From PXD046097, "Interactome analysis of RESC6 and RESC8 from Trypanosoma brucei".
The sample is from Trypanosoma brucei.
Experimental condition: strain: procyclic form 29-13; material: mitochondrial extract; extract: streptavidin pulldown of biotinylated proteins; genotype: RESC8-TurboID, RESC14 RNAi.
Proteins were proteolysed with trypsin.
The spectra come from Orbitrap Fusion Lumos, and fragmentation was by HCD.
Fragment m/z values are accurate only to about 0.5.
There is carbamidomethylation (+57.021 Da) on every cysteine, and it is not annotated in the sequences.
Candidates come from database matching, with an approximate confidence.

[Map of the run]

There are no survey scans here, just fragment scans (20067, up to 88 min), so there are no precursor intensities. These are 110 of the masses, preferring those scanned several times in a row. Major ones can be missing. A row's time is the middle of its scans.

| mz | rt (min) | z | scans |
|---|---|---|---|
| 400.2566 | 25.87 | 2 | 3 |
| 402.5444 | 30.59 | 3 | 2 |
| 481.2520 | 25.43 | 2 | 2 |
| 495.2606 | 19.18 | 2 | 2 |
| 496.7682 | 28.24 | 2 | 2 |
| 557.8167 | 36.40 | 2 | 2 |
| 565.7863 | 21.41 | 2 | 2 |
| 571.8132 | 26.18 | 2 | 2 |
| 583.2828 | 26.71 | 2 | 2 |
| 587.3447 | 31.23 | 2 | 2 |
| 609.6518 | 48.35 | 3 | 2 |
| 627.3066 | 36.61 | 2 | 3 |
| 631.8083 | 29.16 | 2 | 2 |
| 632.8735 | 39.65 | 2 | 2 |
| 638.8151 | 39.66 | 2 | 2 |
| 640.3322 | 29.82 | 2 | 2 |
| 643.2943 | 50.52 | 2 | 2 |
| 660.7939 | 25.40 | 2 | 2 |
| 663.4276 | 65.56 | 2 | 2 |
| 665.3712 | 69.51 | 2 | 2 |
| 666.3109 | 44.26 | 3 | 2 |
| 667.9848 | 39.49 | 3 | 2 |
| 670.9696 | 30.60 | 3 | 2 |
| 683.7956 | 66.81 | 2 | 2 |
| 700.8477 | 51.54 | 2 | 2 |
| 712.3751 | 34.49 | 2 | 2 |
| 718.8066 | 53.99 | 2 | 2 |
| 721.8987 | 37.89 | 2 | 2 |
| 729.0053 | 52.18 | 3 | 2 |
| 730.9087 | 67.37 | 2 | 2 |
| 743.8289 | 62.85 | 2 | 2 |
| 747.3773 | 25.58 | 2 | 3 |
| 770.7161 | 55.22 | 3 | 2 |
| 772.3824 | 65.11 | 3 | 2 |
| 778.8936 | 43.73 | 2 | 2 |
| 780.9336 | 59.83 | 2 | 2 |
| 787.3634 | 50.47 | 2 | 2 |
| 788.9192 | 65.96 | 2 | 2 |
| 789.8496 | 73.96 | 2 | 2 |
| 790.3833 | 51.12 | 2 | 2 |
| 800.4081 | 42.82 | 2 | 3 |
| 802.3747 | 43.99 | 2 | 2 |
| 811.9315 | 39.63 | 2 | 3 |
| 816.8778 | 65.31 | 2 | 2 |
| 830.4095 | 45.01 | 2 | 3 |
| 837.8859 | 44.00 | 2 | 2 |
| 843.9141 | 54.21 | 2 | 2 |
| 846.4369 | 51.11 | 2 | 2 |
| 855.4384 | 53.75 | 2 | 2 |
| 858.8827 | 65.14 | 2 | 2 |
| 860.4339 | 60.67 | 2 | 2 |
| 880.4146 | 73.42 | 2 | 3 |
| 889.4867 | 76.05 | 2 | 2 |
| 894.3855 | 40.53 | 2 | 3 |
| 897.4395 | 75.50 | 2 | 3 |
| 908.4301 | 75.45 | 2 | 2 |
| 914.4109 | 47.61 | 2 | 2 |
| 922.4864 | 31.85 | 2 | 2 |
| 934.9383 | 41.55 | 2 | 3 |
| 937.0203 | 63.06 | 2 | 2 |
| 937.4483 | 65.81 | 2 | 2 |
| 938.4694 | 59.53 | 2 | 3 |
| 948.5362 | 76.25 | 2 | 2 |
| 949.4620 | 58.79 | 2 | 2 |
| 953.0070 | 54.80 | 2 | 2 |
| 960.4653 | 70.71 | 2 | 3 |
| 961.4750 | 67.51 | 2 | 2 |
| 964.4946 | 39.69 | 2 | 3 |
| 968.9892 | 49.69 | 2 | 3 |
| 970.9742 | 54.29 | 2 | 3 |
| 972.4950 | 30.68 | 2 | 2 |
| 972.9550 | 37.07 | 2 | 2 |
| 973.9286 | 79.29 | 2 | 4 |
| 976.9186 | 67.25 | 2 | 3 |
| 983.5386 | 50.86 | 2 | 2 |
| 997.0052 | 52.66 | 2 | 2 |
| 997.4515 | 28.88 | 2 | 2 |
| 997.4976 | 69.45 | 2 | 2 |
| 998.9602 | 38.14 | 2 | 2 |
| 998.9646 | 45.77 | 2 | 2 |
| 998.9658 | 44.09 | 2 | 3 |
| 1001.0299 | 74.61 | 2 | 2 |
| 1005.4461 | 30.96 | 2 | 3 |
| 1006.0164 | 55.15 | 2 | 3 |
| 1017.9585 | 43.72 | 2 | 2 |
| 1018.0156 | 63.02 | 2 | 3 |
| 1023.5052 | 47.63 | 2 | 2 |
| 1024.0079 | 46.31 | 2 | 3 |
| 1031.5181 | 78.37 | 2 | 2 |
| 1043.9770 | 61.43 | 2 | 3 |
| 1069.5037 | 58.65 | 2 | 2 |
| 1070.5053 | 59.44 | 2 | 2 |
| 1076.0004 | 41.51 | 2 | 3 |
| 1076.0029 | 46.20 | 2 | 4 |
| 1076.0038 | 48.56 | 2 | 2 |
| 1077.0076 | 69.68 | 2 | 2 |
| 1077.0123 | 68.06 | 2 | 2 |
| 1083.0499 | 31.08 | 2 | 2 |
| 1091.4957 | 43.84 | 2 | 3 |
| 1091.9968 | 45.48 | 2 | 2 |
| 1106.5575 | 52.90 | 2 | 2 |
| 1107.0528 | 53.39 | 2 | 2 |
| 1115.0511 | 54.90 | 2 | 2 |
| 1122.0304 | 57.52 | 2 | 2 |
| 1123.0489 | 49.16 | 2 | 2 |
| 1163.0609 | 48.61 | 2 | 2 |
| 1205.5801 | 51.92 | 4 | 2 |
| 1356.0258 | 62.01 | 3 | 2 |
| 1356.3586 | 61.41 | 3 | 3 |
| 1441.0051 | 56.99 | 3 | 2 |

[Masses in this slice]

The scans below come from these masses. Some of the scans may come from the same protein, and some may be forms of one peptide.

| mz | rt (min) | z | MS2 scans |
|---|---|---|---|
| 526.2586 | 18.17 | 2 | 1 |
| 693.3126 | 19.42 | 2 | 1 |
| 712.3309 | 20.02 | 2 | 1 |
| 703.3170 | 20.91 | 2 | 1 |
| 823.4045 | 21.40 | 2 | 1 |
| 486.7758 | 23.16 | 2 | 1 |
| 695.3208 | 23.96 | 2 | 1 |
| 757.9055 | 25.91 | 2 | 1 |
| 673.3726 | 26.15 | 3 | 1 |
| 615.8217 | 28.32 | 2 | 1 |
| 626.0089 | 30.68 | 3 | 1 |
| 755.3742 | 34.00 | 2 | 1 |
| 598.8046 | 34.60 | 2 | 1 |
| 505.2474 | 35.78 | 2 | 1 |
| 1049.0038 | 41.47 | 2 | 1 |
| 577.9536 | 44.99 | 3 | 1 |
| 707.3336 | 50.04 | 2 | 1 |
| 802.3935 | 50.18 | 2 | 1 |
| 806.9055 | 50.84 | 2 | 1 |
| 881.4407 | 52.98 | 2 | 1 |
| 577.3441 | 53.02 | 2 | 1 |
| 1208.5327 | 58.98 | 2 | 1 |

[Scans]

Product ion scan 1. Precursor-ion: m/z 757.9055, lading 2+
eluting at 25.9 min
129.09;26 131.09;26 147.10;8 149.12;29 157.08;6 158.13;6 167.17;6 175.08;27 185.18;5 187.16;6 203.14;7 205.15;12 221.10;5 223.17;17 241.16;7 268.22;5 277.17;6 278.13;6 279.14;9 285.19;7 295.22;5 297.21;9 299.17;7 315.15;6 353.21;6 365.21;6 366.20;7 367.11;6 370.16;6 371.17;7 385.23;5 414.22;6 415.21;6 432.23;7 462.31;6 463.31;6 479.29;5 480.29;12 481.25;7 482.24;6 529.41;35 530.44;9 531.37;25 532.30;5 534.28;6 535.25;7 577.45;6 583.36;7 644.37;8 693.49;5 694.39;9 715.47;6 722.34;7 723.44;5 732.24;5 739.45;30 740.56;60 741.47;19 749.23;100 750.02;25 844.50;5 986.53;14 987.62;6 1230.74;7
Proposed sequence: QREKEEADVAALR - very high
Ions assigned:
175.08 y1+
529.41 y5+
644.37 y6+
715.47 y7+
844.50 y8+
1230.74 y11+
285.19 b2+
414.22 b3+
986.53 b8+
157.08 y1-H2O+
268.22 b2-NH3+
749.23 precursor-H2O++
530.44 y5+ M+1
987.62 b8+ M+1

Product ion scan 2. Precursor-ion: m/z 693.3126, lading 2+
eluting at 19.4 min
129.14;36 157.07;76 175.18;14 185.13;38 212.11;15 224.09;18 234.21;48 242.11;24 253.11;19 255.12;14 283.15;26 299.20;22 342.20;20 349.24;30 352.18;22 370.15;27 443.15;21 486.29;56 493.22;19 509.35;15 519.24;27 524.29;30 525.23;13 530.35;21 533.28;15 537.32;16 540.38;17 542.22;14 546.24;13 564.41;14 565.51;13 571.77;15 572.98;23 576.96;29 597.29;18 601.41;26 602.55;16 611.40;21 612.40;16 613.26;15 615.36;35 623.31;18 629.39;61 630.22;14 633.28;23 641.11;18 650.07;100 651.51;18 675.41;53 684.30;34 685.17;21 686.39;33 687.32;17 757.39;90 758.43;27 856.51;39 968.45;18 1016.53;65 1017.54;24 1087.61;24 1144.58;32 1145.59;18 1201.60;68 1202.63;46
Proposed sequence: SPGGACVAAEHDSK - very high
Ions assigned:
234.21 y2+
349.24 y3+
486.29 y4+
615.36 y5+
686.39 y6+
757.39 y7+
856.51 y8+
1016.53 y9+
1087.61 y10+
1144.58 y11+
572.98 y11++
1201.60 y12+
650.07 y13++
185.13 b2+
242.11 b3+
299.20 b4+
370.15 b5+
530.35 b6+
629.39 b7+
576.96 b12++
129.14 y1-H2O+
597.29 y5-H2O+
224.09 b3-H2O+
352.18 b5-H2O+
157.07 a2+
342.20 a5+
601.41 y12++ or a7+
611.40 b7-H2O+ or b13-H2O++
684.30 precursor-H2O++
630.22 b7+ M+1
687.32 y6+ M+1
758.43 y7+ M+1
1017.54 y9+ M+1
1145.59 y11+ M+1
1202.63 y12+ M+1

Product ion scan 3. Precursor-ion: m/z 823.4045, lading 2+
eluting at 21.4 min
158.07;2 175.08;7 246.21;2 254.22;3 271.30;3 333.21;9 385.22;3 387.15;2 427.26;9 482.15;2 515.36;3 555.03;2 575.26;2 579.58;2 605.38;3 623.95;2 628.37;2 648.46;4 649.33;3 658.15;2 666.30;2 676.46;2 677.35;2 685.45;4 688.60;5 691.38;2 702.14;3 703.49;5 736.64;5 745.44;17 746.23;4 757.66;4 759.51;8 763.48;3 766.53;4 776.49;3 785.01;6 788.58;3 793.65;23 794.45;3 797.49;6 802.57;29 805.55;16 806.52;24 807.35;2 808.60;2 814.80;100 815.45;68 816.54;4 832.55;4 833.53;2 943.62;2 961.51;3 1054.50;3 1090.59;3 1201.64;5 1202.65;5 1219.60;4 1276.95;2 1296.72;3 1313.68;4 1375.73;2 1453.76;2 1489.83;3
Proposed sequence: NRREEEEQIEASR - very high
Ions assigned:
175.08 y1+
333.21 y3+
575.26 y5+
703.49 y6+
832.55 y7+
961.51 y8+
1090.59 y9+
1219.60 y10+
1375.73 y11+
688.60 y11++
766.53 y12++
271.30 b2+
427.26 b3+
1313.68 b10+
158.07 y1-NH3+
1201.64 y10-H2O+
1202.65 y10-NH3+
254.22 b2-NH3+
797.49 b6-NH3+
1054.50 b8-NH3+
1296.72 b10-NH3+
1453.76 b12-H2O+
814.80 precursor-H2O++
833.53 y7+ M+1

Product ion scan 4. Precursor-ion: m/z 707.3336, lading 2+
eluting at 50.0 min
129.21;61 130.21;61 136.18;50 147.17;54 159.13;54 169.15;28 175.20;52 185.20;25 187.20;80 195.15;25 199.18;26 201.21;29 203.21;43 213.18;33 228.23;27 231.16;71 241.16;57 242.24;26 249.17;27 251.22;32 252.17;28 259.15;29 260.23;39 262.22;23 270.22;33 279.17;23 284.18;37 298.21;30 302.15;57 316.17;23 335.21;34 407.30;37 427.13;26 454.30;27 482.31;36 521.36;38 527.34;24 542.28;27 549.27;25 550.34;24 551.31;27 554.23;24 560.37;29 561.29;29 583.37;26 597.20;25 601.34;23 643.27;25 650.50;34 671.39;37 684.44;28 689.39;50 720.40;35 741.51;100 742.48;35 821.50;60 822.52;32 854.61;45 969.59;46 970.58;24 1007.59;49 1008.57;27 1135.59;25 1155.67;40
Proposed sequence: EEGEDLGYNFIK - very high
Ions assigned:
147.17 y1+
260.23 y2+
407.30 y3+
521.36 y4+
684.44 y5+
741.51 y6+
854.61 y7+
969.59 y8+
1155.67 y10+
259.15 b2+
316.17 b3+
560.37 b5+
1007.59 b9+
129.21 y1-H2O+
241.16 b2-H2O+
298.21 b3-H2O+
542.28 b5-H2O+
231.16 a2+
136.18 imm(Y)
742.48 y6+ M+1
970.58 y8+ M+1
1008.57 b9+ M+1

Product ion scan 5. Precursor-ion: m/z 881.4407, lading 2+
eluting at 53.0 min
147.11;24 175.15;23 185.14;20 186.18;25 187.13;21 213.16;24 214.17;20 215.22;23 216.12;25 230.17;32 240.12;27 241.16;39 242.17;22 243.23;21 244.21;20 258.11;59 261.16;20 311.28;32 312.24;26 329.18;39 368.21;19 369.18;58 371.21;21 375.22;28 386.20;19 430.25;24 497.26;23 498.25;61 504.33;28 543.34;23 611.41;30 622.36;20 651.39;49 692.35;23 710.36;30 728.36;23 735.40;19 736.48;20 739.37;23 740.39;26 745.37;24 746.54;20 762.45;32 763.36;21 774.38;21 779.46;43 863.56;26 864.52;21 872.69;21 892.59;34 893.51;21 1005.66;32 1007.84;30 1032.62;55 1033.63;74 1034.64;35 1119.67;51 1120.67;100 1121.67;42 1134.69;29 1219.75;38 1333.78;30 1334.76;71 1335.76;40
Proposed sequence: QEQELELIQFENNK - very high
Ions assigned:
147.11 y1+
261.16 y2+
375.22 y3+
504.33 y4+
651.39 y5+
779.46 y6+
892.59 y7+
1005.66 y8+
1134.69 y9+
258.11 b2+
386.20 b3+
762.45 y6-NH3+
240.12 b2-H2O+
241.16 b2-NH3+
368.21 b3-H2O+
369.18 b3-NH3+
497.26 b4-H2O+
498.25 b4-NH3+
611.41 b5-NH3+
739.37 b6-H2O+
740.39 b6-NH3+
230.17 a2+
872.69 precursor-H2O++
893.51 y7+ M+1

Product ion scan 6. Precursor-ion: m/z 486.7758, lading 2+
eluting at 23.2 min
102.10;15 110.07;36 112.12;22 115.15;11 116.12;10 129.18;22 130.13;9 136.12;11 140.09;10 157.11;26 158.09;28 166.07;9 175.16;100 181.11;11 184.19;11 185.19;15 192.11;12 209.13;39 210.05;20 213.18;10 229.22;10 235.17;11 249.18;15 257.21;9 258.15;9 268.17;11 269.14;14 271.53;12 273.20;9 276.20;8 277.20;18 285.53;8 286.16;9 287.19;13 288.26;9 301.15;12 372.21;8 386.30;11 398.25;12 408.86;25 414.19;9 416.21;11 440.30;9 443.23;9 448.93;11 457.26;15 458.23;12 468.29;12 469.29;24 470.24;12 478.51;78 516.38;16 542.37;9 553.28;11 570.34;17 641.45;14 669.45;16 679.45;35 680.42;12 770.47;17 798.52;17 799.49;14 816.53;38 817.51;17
Proposed sequence: RHYLVER - very high
Ions assigned:
175.16 y1+
516.38 y4+
679.45 y5+
816.53 y6+
408.86 y6++
457.26 b3+
570.34 b4+
669.45 b5+
798.52 b6+
287.19 y2-NH3+
386.30 y3-NH3+
276.20 b2-H2O+
277.20 b2-NH3+
440.30 b3-NH3+
129.18 a1+
110.07 imm(H)
136.12 imm(Y)
680.42 y5+ M+1
817.51 y6+ M+1

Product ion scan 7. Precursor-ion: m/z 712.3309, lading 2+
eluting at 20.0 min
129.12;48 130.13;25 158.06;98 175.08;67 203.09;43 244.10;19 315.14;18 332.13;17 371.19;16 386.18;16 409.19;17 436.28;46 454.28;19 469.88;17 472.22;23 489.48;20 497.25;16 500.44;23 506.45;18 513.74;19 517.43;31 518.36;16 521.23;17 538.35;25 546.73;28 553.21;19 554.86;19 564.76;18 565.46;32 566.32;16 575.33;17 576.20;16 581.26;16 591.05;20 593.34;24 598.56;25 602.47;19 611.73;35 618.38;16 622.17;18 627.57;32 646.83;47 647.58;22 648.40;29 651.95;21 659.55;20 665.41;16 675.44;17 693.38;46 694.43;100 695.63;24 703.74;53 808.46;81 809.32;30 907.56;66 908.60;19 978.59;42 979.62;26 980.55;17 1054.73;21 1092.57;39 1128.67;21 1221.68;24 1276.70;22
Proposed sequence: MAENAVDKESSSR - very high
Ions assigned:
436.28 y4+
565.46 y5+
693.38 y6+
808.46 y7+
907.56 y8+
454.28 y8++
978.59 y9+
1092.57 y10+
546.73 y10++
1221.68 y11+
611.73 y11++
646.83 y12++
203.09 b2+
332.13 b3+
517.43 b5+
675.44 y6-H2O+
175.08 a2+ or y1+
703.74 precursor-H2O++
566.32 y5+ M+1
809.32 y7+ M+1
908.60 y8+ M+1
979.62 y9+ M+1

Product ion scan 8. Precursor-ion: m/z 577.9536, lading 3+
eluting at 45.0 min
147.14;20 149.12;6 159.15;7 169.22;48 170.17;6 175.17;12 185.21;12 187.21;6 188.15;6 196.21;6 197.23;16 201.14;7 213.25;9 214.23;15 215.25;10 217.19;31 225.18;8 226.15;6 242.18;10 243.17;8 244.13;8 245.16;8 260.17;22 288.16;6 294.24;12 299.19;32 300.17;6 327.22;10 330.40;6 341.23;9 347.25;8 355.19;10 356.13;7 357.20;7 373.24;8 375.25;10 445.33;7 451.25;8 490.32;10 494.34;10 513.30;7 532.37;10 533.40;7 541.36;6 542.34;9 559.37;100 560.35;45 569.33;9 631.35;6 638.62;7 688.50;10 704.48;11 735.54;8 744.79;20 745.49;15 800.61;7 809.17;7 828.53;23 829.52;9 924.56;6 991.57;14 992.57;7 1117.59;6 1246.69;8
Proposed sequence: LMQIENEENHSLFK - very high
Ions assigned:
147.14 y1+
294.24 y2+
494.34 y4+
631.35 y5+
745.49 y6+
1117.59 y9+
559.37 y9++
1246.69 y10+
744.79 y12++
245.16 b2+
735.54 y12-H2O++
355.19 b3-H2O+
542.34 b9-H2O++
217.19 a2+

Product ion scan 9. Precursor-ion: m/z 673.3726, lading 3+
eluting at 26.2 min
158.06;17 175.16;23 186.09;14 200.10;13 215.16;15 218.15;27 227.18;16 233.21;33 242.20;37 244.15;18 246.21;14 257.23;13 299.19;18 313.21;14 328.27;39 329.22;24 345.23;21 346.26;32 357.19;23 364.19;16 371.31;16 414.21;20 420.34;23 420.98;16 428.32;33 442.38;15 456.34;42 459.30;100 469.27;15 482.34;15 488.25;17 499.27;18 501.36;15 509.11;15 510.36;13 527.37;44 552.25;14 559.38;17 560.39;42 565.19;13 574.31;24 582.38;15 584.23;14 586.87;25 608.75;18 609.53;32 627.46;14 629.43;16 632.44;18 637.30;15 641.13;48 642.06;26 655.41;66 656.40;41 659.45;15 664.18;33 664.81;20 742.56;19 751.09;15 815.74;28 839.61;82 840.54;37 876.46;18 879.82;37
Proposed sequence: FIKEETDTSKPAGLTKPR - high
Ions assigned:
175.16 y1+
501.36 y4+
742.56 y7+
839.61 y8+
815.74 y15++
879.82 y16++
158.06 y1-NH3+
371.31 b3-H2O+
233.21 a2+
840.54 y8+ M+1

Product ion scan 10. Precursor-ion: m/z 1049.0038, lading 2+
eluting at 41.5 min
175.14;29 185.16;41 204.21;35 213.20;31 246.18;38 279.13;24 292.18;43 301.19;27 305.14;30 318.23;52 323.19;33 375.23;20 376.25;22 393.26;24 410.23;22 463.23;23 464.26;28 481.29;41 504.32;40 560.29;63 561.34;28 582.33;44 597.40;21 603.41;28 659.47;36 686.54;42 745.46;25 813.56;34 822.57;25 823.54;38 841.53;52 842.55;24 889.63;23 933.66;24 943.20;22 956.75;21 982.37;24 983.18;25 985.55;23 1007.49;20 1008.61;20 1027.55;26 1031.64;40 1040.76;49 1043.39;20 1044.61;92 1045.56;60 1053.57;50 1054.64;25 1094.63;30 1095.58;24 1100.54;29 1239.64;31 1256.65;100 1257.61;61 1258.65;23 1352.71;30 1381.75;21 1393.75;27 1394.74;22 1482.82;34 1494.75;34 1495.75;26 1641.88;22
Proposed sequence: VLYQVTHPDPSDYTYNGK - very high
Ions assigned:
204.21 y2+
318.23 y3+
481.29 y4+
582.33 y5+
745.46 y6+
1044.61 y9+
1256.65 y11+
1393.75 y12+
1494.75 y13+
943.20 y16++
213.20 b2+
376.25 b3+
504.32 b4+
603.41 b5+
841.53 b7+
1053.57 b9+
1352.71 b12+
301.19 y3-NH3+
463.23 y4-H2O+
464.26 y4-NH3+
1027.55 y9-NH3+
823.54 b7-H2O+
185.16 a2+
842.55 b7+ M+1
1045.56 y9+ M+1
1054.64 b9+ M+1
1257.61 y11+ M+1
1394.74 y12+ M+1
1495.75 y13+ M+1

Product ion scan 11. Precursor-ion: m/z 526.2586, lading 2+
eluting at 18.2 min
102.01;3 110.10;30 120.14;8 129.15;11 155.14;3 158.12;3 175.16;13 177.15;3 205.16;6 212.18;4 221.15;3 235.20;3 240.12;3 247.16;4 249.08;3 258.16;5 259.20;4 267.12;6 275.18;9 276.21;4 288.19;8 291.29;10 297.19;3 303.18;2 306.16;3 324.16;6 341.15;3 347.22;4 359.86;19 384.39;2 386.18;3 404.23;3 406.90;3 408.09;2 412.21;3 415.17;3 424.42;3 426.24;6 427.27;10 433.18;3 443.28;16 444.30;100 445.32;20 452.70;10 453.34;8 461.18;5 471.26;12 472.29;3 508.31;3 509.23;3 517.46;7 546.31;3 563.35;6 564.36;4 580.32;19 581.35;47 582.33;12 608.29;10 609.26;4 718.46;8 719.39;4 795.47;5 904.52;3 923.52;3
Proposed sequence: FGEHHPATR - very high
Ions assigned:
175.16 y1+
276.21 y2+
347.22 y3+
444.30 y4+
581.35 y5+
291.29 y5++
718.46 y6+
359.86 y6++
904.52 y8+
452.70 y8++
205.16 b2+
471.26 b4+
608.29 b5+
158.12 y1-NH3+
258.16 y2-H2O+
426.24 y4-H2O+
427.27 y4-NH3+
563.35 y5-H2O+
177.15 a2+
306.16 a3+
443.28 a4+
580.32 a5+
110.10 imm(H)
445.32 y4+ M+1
472.29 b4+ M+1
582.33 y5+ M+1
609.26 b5+ M+1
719.39 y6+ M+1

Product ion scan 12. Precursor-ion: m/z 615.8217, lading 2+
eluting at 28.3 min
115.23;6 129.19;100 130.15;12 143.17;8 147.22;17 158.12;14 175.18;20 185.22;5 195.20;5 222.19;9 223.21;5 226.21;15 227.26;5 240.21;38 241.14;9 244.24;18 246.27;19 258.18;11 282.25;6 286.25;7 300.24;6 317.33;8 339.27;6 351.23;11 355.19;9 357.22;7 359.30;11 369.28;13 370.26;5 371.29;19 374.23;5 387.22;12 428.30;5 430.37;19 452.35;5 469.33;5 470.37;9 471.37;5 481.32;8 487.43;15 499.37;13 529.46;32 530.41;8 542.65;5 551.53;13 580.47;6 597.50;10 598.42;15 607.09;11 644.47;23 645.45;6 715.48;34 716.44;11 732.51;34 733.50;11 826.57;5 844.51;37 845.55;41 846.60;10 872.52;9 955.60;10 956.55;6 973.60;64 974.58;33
Compared with scan 1, the neutral mass is about 284.17 Da lighter. The peaks in common include scan 1's y1+, y5+, y6+, y7+ and y8+.
Proposed sequence: EKEEADVAALR - very high
Ions assigned:
175.18 y1+
430.37 y4+
529.46 y5+
644.47 y6+
715.48 y7+
844.51 y8+
973.60 y9+
487.43 y9++
551.53 y10++
258.18 b2+
387.22 b3+
872.52 b8+
158.12 y1-NH3+
826.57 y8-H2O+
955.60 y9-H2O+
240.21 b2-H2O+
369.28 b3-H2O+
499.37 b4-NH3+
359.30 y3+ or a3+
607.09 precursor-H2O++
530.41 y5+ M+1
645.45 y6+ M+1
716.44 y7+ M+1
974.58 y9+ M+1

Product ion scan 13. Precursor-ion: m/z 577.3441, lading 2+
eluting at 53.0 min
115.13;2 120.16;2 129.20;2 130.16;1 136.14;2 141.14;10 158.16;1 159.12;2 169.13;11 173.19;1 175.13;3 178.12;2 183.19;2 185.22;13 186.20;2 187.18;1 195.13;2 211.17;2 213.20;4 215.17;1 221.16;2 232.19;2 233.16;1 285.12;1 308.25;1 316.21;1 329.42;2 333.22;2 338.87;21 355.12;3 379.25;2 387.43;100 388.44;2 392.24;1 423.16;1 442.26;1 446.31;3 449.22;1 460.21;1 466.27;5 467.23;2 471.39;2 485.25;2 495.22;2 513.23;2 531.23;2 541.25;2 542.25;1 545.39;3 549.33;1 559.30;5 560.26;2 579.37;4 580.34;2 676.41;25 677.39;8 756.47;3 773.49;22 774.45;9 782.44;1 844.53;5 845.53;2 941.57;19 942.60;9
Proposed sequence: LVPAPPLSFGR - very high
Ions assigned:
175.13 y1+
466.27 y4+
579.37 y5+
676.41 y6+
338.87 y6++
773.49 y7+
387.43 y7++
844.53 y8+
941.57 y9+
213.20 b2+
756.47 y7-NH3+
185.22 a2+
580.34 y5+ M+1
677.39 y6+ M+1
774.45 y7+ M+1
845.53 y8+ M+1
942.60 y9+ M+1

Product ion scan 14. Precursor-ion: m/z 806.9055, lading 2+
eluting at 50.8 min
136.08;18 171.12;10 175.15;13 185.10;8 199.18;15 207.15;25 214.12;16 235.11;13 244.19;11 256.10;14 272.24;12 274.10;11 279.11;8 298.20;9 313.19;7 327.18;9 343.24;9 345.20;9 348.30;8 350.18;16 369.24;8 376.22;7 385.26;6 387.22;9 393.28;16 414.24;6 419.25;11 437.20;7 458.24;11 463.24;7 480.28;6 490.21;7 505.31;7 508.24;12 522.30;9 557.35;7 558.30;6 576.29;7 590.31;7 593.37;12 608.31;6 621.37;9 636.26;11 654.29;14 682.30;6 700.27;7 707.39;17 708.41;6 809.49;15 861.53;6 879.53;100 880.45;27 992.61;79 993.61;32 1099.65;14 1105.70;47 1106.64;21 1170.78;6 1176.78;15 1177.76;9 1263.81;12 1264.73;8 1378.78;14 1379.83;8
Proposed sequence: AYDSALLATNAEFAR - very high
Ions assigned:
175.15 y1+
393.28 y3+
522.30 y4+
593.37 y5+
707.39 y6+
879.53 y8+
992.61 y9+
1105.70 y10+
1176.78 y11+
1263.81 y12+
1378.78 y13+
235.11 b2+
350.18 b3+
437.20 b4+
508.24 b5+
621.37 b6+
376.22 y3-NH3+
505.31 y4-NH3+
576.29 y5-NH3+
861.53 y8-H2O+
419.25 b4-H2O+
490.21 b5-H2O+
207.15 a2+
480.28 a5+
136.08 imm(Y)
708.41 y6+ M+1
880.45 y8+ M+1
993.61 y9+ M+1
1106.64 y10+ M+1
1177.76 y11+ M+1
1264.73 y12+ M+1
1379.83 y13+ M+1

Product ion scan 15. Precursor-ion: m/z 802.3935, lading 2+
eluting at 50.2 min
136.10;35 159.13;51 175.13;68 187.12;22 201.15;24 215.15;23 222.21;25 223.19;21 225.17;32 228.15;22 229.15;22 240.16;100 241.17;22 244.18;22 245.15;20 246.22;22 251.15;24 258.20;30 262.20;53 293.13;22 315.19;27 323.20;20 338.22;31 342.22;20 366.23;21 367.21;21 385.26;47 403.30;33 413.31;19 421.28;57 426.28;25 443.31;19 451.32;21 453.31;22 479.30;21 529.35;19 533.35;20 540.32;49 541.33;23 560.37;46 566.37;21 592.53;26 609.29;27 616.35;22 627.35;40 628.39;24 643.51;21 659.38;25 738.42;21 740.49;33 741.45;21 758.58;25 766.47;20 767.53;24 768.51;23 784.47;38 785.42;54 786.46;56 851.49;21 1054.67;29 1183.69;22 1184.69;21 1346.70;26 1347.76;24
Proposed sequence: EKYEWQLSHLDGV - very high
Ions assigned:
175.13 y2+
403.30 y4+
540.32 y5+
627.35 y6+
740.49 y7+
1054.67 y9+
1183.69 y10+
1346.70 y11+
258.20 b2+
421.28 b3+
385.26 y4-H2O+
851.49 y8-NH3+
240.16 b2-H2O+
533.35 b4-NH3+
592.53 y10++ or b9-H2O++
136.10 imm(Y)
159.13 imm(W)
541.33 y5+ M+1
1184.69 y10+ M+1
1347.76 y11+ M+1

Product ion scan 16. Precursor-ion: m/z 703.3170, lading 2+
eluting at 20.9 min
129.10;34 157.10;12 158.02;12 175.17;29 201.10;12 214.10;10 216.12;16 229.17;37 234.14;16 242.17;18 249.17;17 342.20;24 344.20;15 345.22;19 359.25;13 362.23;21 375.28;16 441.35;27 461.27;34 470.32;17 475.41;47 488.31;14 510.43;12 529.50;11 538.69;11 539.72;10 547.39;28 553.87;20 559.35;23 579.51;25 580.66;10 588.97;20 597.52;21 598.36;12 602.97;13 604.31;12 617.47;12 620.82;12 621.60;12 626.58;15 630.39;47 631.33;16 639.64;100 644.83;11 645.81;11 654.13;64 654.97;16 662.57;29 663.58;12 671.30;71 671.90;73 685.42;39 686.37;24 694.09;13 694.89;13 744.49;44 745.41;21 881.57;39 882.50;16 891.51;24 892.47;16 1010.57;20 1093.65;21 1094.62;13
Proposed sequence: TM(ox)M(ox)EHNAALAER - very high
Ions assigned:
175.17 y1+
375.28 y3+
488.31 y4+
559.35 y5+
630.39 y6+
744.49 y7+
881.57 y8+
441.35 y8++
1010.57 y9+
579.51 y10++
249.17 b2+
157.10 y1-H2O+
470.32 y4-H2O+
631.33 y6+ M+1
745.41 y7+ M+1
882.50 y8+ M+1

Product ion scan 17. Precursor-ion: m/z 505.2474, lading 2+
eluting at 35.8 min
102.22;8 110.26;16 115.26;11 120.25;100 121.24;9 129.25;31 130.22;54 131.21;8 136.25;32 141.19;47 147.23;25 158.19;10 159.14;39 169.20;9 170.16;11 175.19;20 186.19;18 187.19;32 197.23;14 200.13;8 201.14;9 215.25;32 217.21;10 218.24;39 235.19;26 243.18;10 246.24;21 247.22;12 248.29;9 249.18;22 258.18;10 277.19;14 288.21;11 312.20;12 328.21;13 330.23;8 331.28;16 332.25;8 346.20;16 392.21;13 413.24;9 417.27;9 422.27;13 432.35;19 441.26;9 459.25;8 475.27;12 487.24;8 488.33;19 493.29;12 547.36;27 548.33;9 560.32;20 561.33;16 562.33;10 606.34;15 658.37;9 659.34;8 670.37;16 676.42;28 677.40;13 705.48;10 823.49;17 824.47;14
Proposed sequence: ADFEDTIAK - very high
Ions assigned:
147.23 y1+
218.24 y2+
331.28 y3+
432.35 y4+
547.36 y5+
676.42 y6+
823.49 y7+
187.19 b2+
129.25 y1-H2O+
200.13 y2-H2O+
201.14 y2-NH3+
658.37 y6-H2O+
169.20 b2-H2O+
560.32 b5-H2O+
159.14 a2+
120.25 imm(F)
548.33 y5+ M+1
677.40 y6+ M+1

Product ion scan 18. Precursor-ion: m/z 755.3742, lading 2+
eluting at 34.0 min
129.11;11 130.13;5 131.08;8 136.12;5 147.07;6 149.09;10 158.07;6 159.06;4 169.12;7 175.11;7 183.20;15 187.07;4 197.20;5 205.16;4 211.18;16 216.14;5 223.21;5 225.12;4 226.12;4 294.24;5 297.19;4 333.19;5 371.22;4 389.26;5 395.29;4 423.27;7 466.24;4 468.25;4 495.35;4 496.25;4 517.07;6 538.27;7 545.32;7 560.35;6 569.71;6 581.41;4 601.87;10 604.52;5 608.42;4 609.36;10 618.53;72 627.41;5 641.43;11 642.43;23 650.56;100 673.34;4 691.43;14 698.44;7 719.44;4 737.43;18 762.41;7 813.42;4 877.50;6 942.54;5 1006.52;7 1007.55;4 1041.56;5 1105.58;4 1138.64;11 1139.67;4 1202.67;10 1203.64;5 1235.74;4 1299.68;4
Proposed sequence: PLPPVEDAPNSM(ox)AR - very high
Ions assigned:
175.11 y1+
691.43 y6+
762.41 y7+
877.50 y8+
1006.52 y9+
1105.58 y10+
1202.67 y11+
601.87 y11++
1299.68 y12+
650.56 y12++
211.18 b2+
158.07 y1-NH3+
673.34 y6-H2O+
641.43 y12-H2O++
183.20 a2+
1007.55 y9+ M+1
1203.64 y11+ M+1

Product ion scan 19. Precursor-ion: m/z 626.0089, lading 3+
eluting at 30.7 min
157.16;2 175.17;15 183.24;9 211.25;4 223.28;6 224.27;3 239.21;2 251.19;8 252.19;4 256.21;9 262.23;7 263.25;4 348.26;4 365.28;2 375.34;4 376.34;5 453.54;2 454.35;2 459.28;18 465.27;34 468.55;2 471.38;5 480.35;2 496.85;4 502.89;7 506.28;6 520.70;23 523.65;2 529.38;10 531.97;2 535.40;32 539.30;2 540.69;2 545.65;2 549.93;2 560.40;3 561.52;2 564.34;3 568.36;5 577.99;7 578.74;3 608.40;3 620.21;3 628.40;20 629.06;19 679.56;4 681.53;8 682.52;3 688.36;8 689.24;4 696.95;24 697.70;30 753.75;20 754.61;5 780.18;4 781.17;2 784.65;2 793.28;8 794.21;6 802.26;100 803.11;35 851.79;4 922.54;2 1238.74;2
Proposed sequence: SSVPLHTDTTRPLPGAAR - very high
Ions assigned:
471.38 y5+
681.53 y7+
577.99 y11++
628.40 y12++
696.95 y13++
465.27 y13+++
753.75 y14++
802.26 y15++
535.40 y15+++
454.35 y5-NH3+
1238.74 y12-NH3+
256.21 b3-H2O+
175.17 y1+ or b2+
529.38 y15-H2O+++ or y15-NH3+++
688.36 y13-H2O++ or y13-NH3++
682.52 y7+ M+1

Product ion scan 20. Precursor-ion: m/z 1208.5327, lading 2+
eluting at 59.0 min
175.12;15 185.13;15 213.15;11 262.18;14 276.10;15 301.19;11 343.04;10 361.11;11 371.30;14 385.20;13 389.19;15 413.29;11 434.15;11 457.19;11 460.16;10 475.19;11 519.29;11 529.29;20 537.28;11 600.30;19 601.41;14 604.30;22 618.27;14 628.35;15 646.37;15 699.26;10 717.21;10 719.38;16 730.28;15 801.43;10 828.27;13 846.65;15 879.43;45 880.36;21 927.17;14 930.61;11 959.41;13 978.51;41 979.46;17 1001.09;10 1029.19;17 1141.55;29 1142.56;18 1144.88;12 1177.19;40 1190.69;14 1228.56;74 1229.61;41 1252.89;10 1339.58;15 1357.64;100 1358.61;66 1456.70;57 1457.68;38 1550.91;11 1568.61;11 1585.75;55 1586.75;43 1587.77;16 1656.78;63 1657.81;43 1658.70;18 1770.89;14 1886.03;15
Proposed sequence: IVGTCDLAEVESYVCDENGER picked at isotope +1 - very high
Ions assigned:
175.12 y1+
475.19 y4+
604.30 y5+
719.38 y6+
879.43 y7+
978.51 y8+
1141.55 y9+
1228.56 y10+
1357.64 y11+
1456.70 y12+
1585.75 y13+
1656.78 y14+
213.15 b2+
371.30 b4+
646.37 b6+
959.41 b9+
1339.58 y11-H2O+
628.35 b6-H2O+
185.13 a2+
880.36 y7+ M+1
979.46 y8+ M+1
1142.56 y9+ M+1
1229.61 y10+ M+1
1358.61 y11+ M+1
1457.68 y12+ M+1
1586.75 y13+ M+1
1657.81 y14+ M+1

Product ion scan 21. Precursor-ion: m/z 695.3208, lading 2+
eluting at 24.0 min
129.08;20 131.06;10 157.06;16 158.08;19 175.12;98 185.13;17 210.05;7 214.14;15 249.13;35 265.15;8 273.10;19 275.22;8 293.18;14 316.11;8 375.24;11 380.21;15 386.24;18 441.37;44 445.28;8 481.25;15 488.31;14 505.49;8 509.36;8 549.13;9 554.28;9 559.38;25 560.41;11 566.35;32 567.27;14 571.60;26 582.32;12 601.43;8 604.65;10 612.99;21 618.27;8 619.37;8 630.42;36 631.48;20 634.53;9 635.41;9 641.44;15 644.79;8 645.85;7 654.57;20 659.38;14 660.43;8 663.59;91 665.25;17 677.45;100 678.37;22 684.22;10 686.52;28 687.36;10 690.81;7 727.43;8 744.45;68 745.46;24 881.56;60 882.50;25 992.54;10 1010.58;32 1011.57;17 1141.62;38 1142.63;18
Relative to scan 16, the neutral mass is about 15.99 Da lighter. The peaks in common include scan 16's y3+, y4+, y5+, y6+, y7+, y8+, y8++ and y9+. Moved by the same mass, divided by the ion's charge: scan 16's y10++ to 571.60.
Proposed sequence: TM(ox)MEHNAALAER - very high
Ions assigned:
175.12 y1+
375.24 y3+
488.31 y4+
559.38 y5+
630.42 y6+
744.45 y7+
881.56 y8+
441.37 y8++
1010.58 y9+
1141.62 y10+
571.60 y10++
644.79 y11++
249.13 b2+
380.21 b3+
509.36 b4+
157.06 y1-H2O+
727.43 y7-NH3+
992.54 y9-H2O+
481.25 a4+
618.27 a5+
686.52 precursor-H2O++
560.41 y5+ M+1
745.46 y7+ M+1
882.50 y8+ M+1
1011.57 y9+ M+1
1142.63 y10+ M+1

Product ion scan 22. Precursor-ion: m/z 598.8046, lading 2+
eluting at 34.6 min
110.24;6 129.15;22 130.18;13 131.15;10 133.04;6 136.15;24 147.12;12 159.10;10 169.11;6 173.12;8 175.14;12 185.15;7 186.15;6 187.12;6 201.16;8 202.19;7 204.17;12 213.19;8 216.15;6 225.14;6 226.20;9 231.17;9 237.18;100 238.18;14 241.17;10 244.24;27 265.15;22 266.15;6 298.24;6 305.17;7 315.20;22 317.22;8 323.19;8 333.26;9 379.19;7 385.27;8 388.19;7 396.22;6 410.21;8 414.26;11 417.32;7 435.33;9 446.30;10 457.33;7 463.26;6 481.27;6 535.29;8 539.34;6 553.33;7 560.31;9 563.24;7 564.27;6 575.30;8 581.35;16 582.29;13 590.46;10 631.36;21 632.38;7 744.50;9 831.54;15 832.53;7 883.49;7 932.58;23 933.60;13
Proposed sequence: TYTSIGCVAPK - very high
Ions assigned:
147.12 y1+
244.24 y2+
315.20 y3+
414.26 y4+
631.36 y6+
744.50 y7+
831.54 y8+
932.58 y9+
265.15 b2+
129.15 y1-H2O+
226.20 y2-H2O+
298.24 y3-NH3+
396.22 y4-H2O+
237.18 a2+
136.15 imm(Y)
632.38 y6+ M+1
832.53 y8+ M+1
933.60 y9+ M+1

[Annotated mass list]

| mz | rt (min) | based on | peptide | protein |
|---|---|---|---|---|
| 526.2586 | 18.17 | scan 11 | FGEHHPATR | Tb07.22O10.800 |
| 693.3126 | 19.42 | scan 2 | SPGGACVAAEHDSK | Tb07.10C21.340 |
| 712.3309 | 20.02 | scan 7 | MAENAVDKESSSR | Tb07.10C21.340 |
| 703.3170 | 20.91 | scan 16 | TM(ox)M(ox)EHNAALAER | Trichohyalin-plectin-homology domain-containing protein (Q383H7) |
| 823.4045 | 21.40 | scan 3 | NRREEEEQIEASR | Tb07.10C21.340 |
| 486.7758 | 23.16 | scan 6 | RHYLVER | Trichohyalin-plectin-homology domain-containing protein (Q383H7) |
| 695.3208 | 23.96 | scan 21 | TM(ox)MEHNAALAER | Trichohyalin-plectin-homology domain-containing protein (Q383H7) |
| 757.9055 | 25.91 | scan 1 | QREKEEADVAALR | Trichohyalin-plectin-homology domain-containing protein (Q383H7) |
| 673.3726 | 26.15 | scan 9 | FIKEETDTSKPAGLTKPR | Tb07.10C21.340 |
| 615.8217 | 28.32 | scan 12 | EKEEADVAALR | Trichohyalin-plectin-homology domain-containing protein (Q383H7) |
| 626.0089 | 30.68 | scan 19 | SSVPLHTDTTRPLPGAAR | Trichohyalin-plectin-homology domain-containing protein (Q383H7) |
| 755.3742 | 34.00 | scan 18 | PLPPVEDAPNSM(ox)AR | Trichohyalin-plectin-homology domain-containing protein (Q383H7) |
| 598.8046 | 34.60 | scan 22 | TYTSIGCVAPK | Tb07.10C21.340 |
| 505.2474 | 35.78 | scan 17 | ADFEDTIAK | Trichohyalin-plectin-homology domain-containing protein (Q383H7) |
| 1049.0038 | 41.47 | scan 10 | VLYQVTHPDPSDYTYNGK | Tb07.22O10.800 |
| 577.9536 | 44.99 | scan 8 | LMQIENEENHSLFK | Trichohyalin-plectin-homology domain-containing protein (Q383H7) |
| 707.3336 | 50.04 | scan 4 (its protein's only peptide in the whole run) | EEGEDLGYNFIK | Pretranslocation protein, alpha subunit, putative (Q385E6) (rests on one peptide) |
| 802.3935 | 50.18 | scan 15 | EKYEWQLSHLDGV | Trichohyalin-plectin-homology domain-containing protein (Q383H7) |
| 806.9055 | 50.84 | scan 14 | AYDSALLATNAEFAR | Trichohyalin-plectin-homology domain-containing protein (Q383H7) |
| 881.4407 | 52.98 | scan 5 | QEQELELIQFENNK | Tb07.10C21.340 |
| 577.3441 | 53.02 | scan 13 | LVPAPPLSFGR | Tb07.22O10.800 |
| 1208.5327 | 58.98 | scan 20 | IVGTCDLAEVESYVCDENGER picked at isotope +1 | Tb07.10C21.340 |

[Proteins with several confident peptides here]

- Scans 1, 6, 8, 12, 14, 15, 16, 17, 18, 19 and 21: 10 peptides of Trichohyalin-plectin-homology domain-containing protein (Tb11.01.2800, Q383H7). These scans cover residues 2-22, 61-78, 134-148, 183-195, 218-231, 247-258, 272-280 and 336-348 of its 348 residues.
- Scans 2, 3, 5, 7, 9, 20 and 22: 7 peptides of ODAD1 central coiled coil region domain-containing protein (Tb07.10C21.340, Q582I1). These scans cover residues 56-69, 79-105, 166-178, 357-377, 460-470 and 533-550 of its 575 residues.
- Scans 10, 11 and 13: 3 peptides of EngB-type G domain-containing protein (Tb07.22O10.800, Q57XL1). These scans cover residues 86-94 and 122-150 of its 900 residues.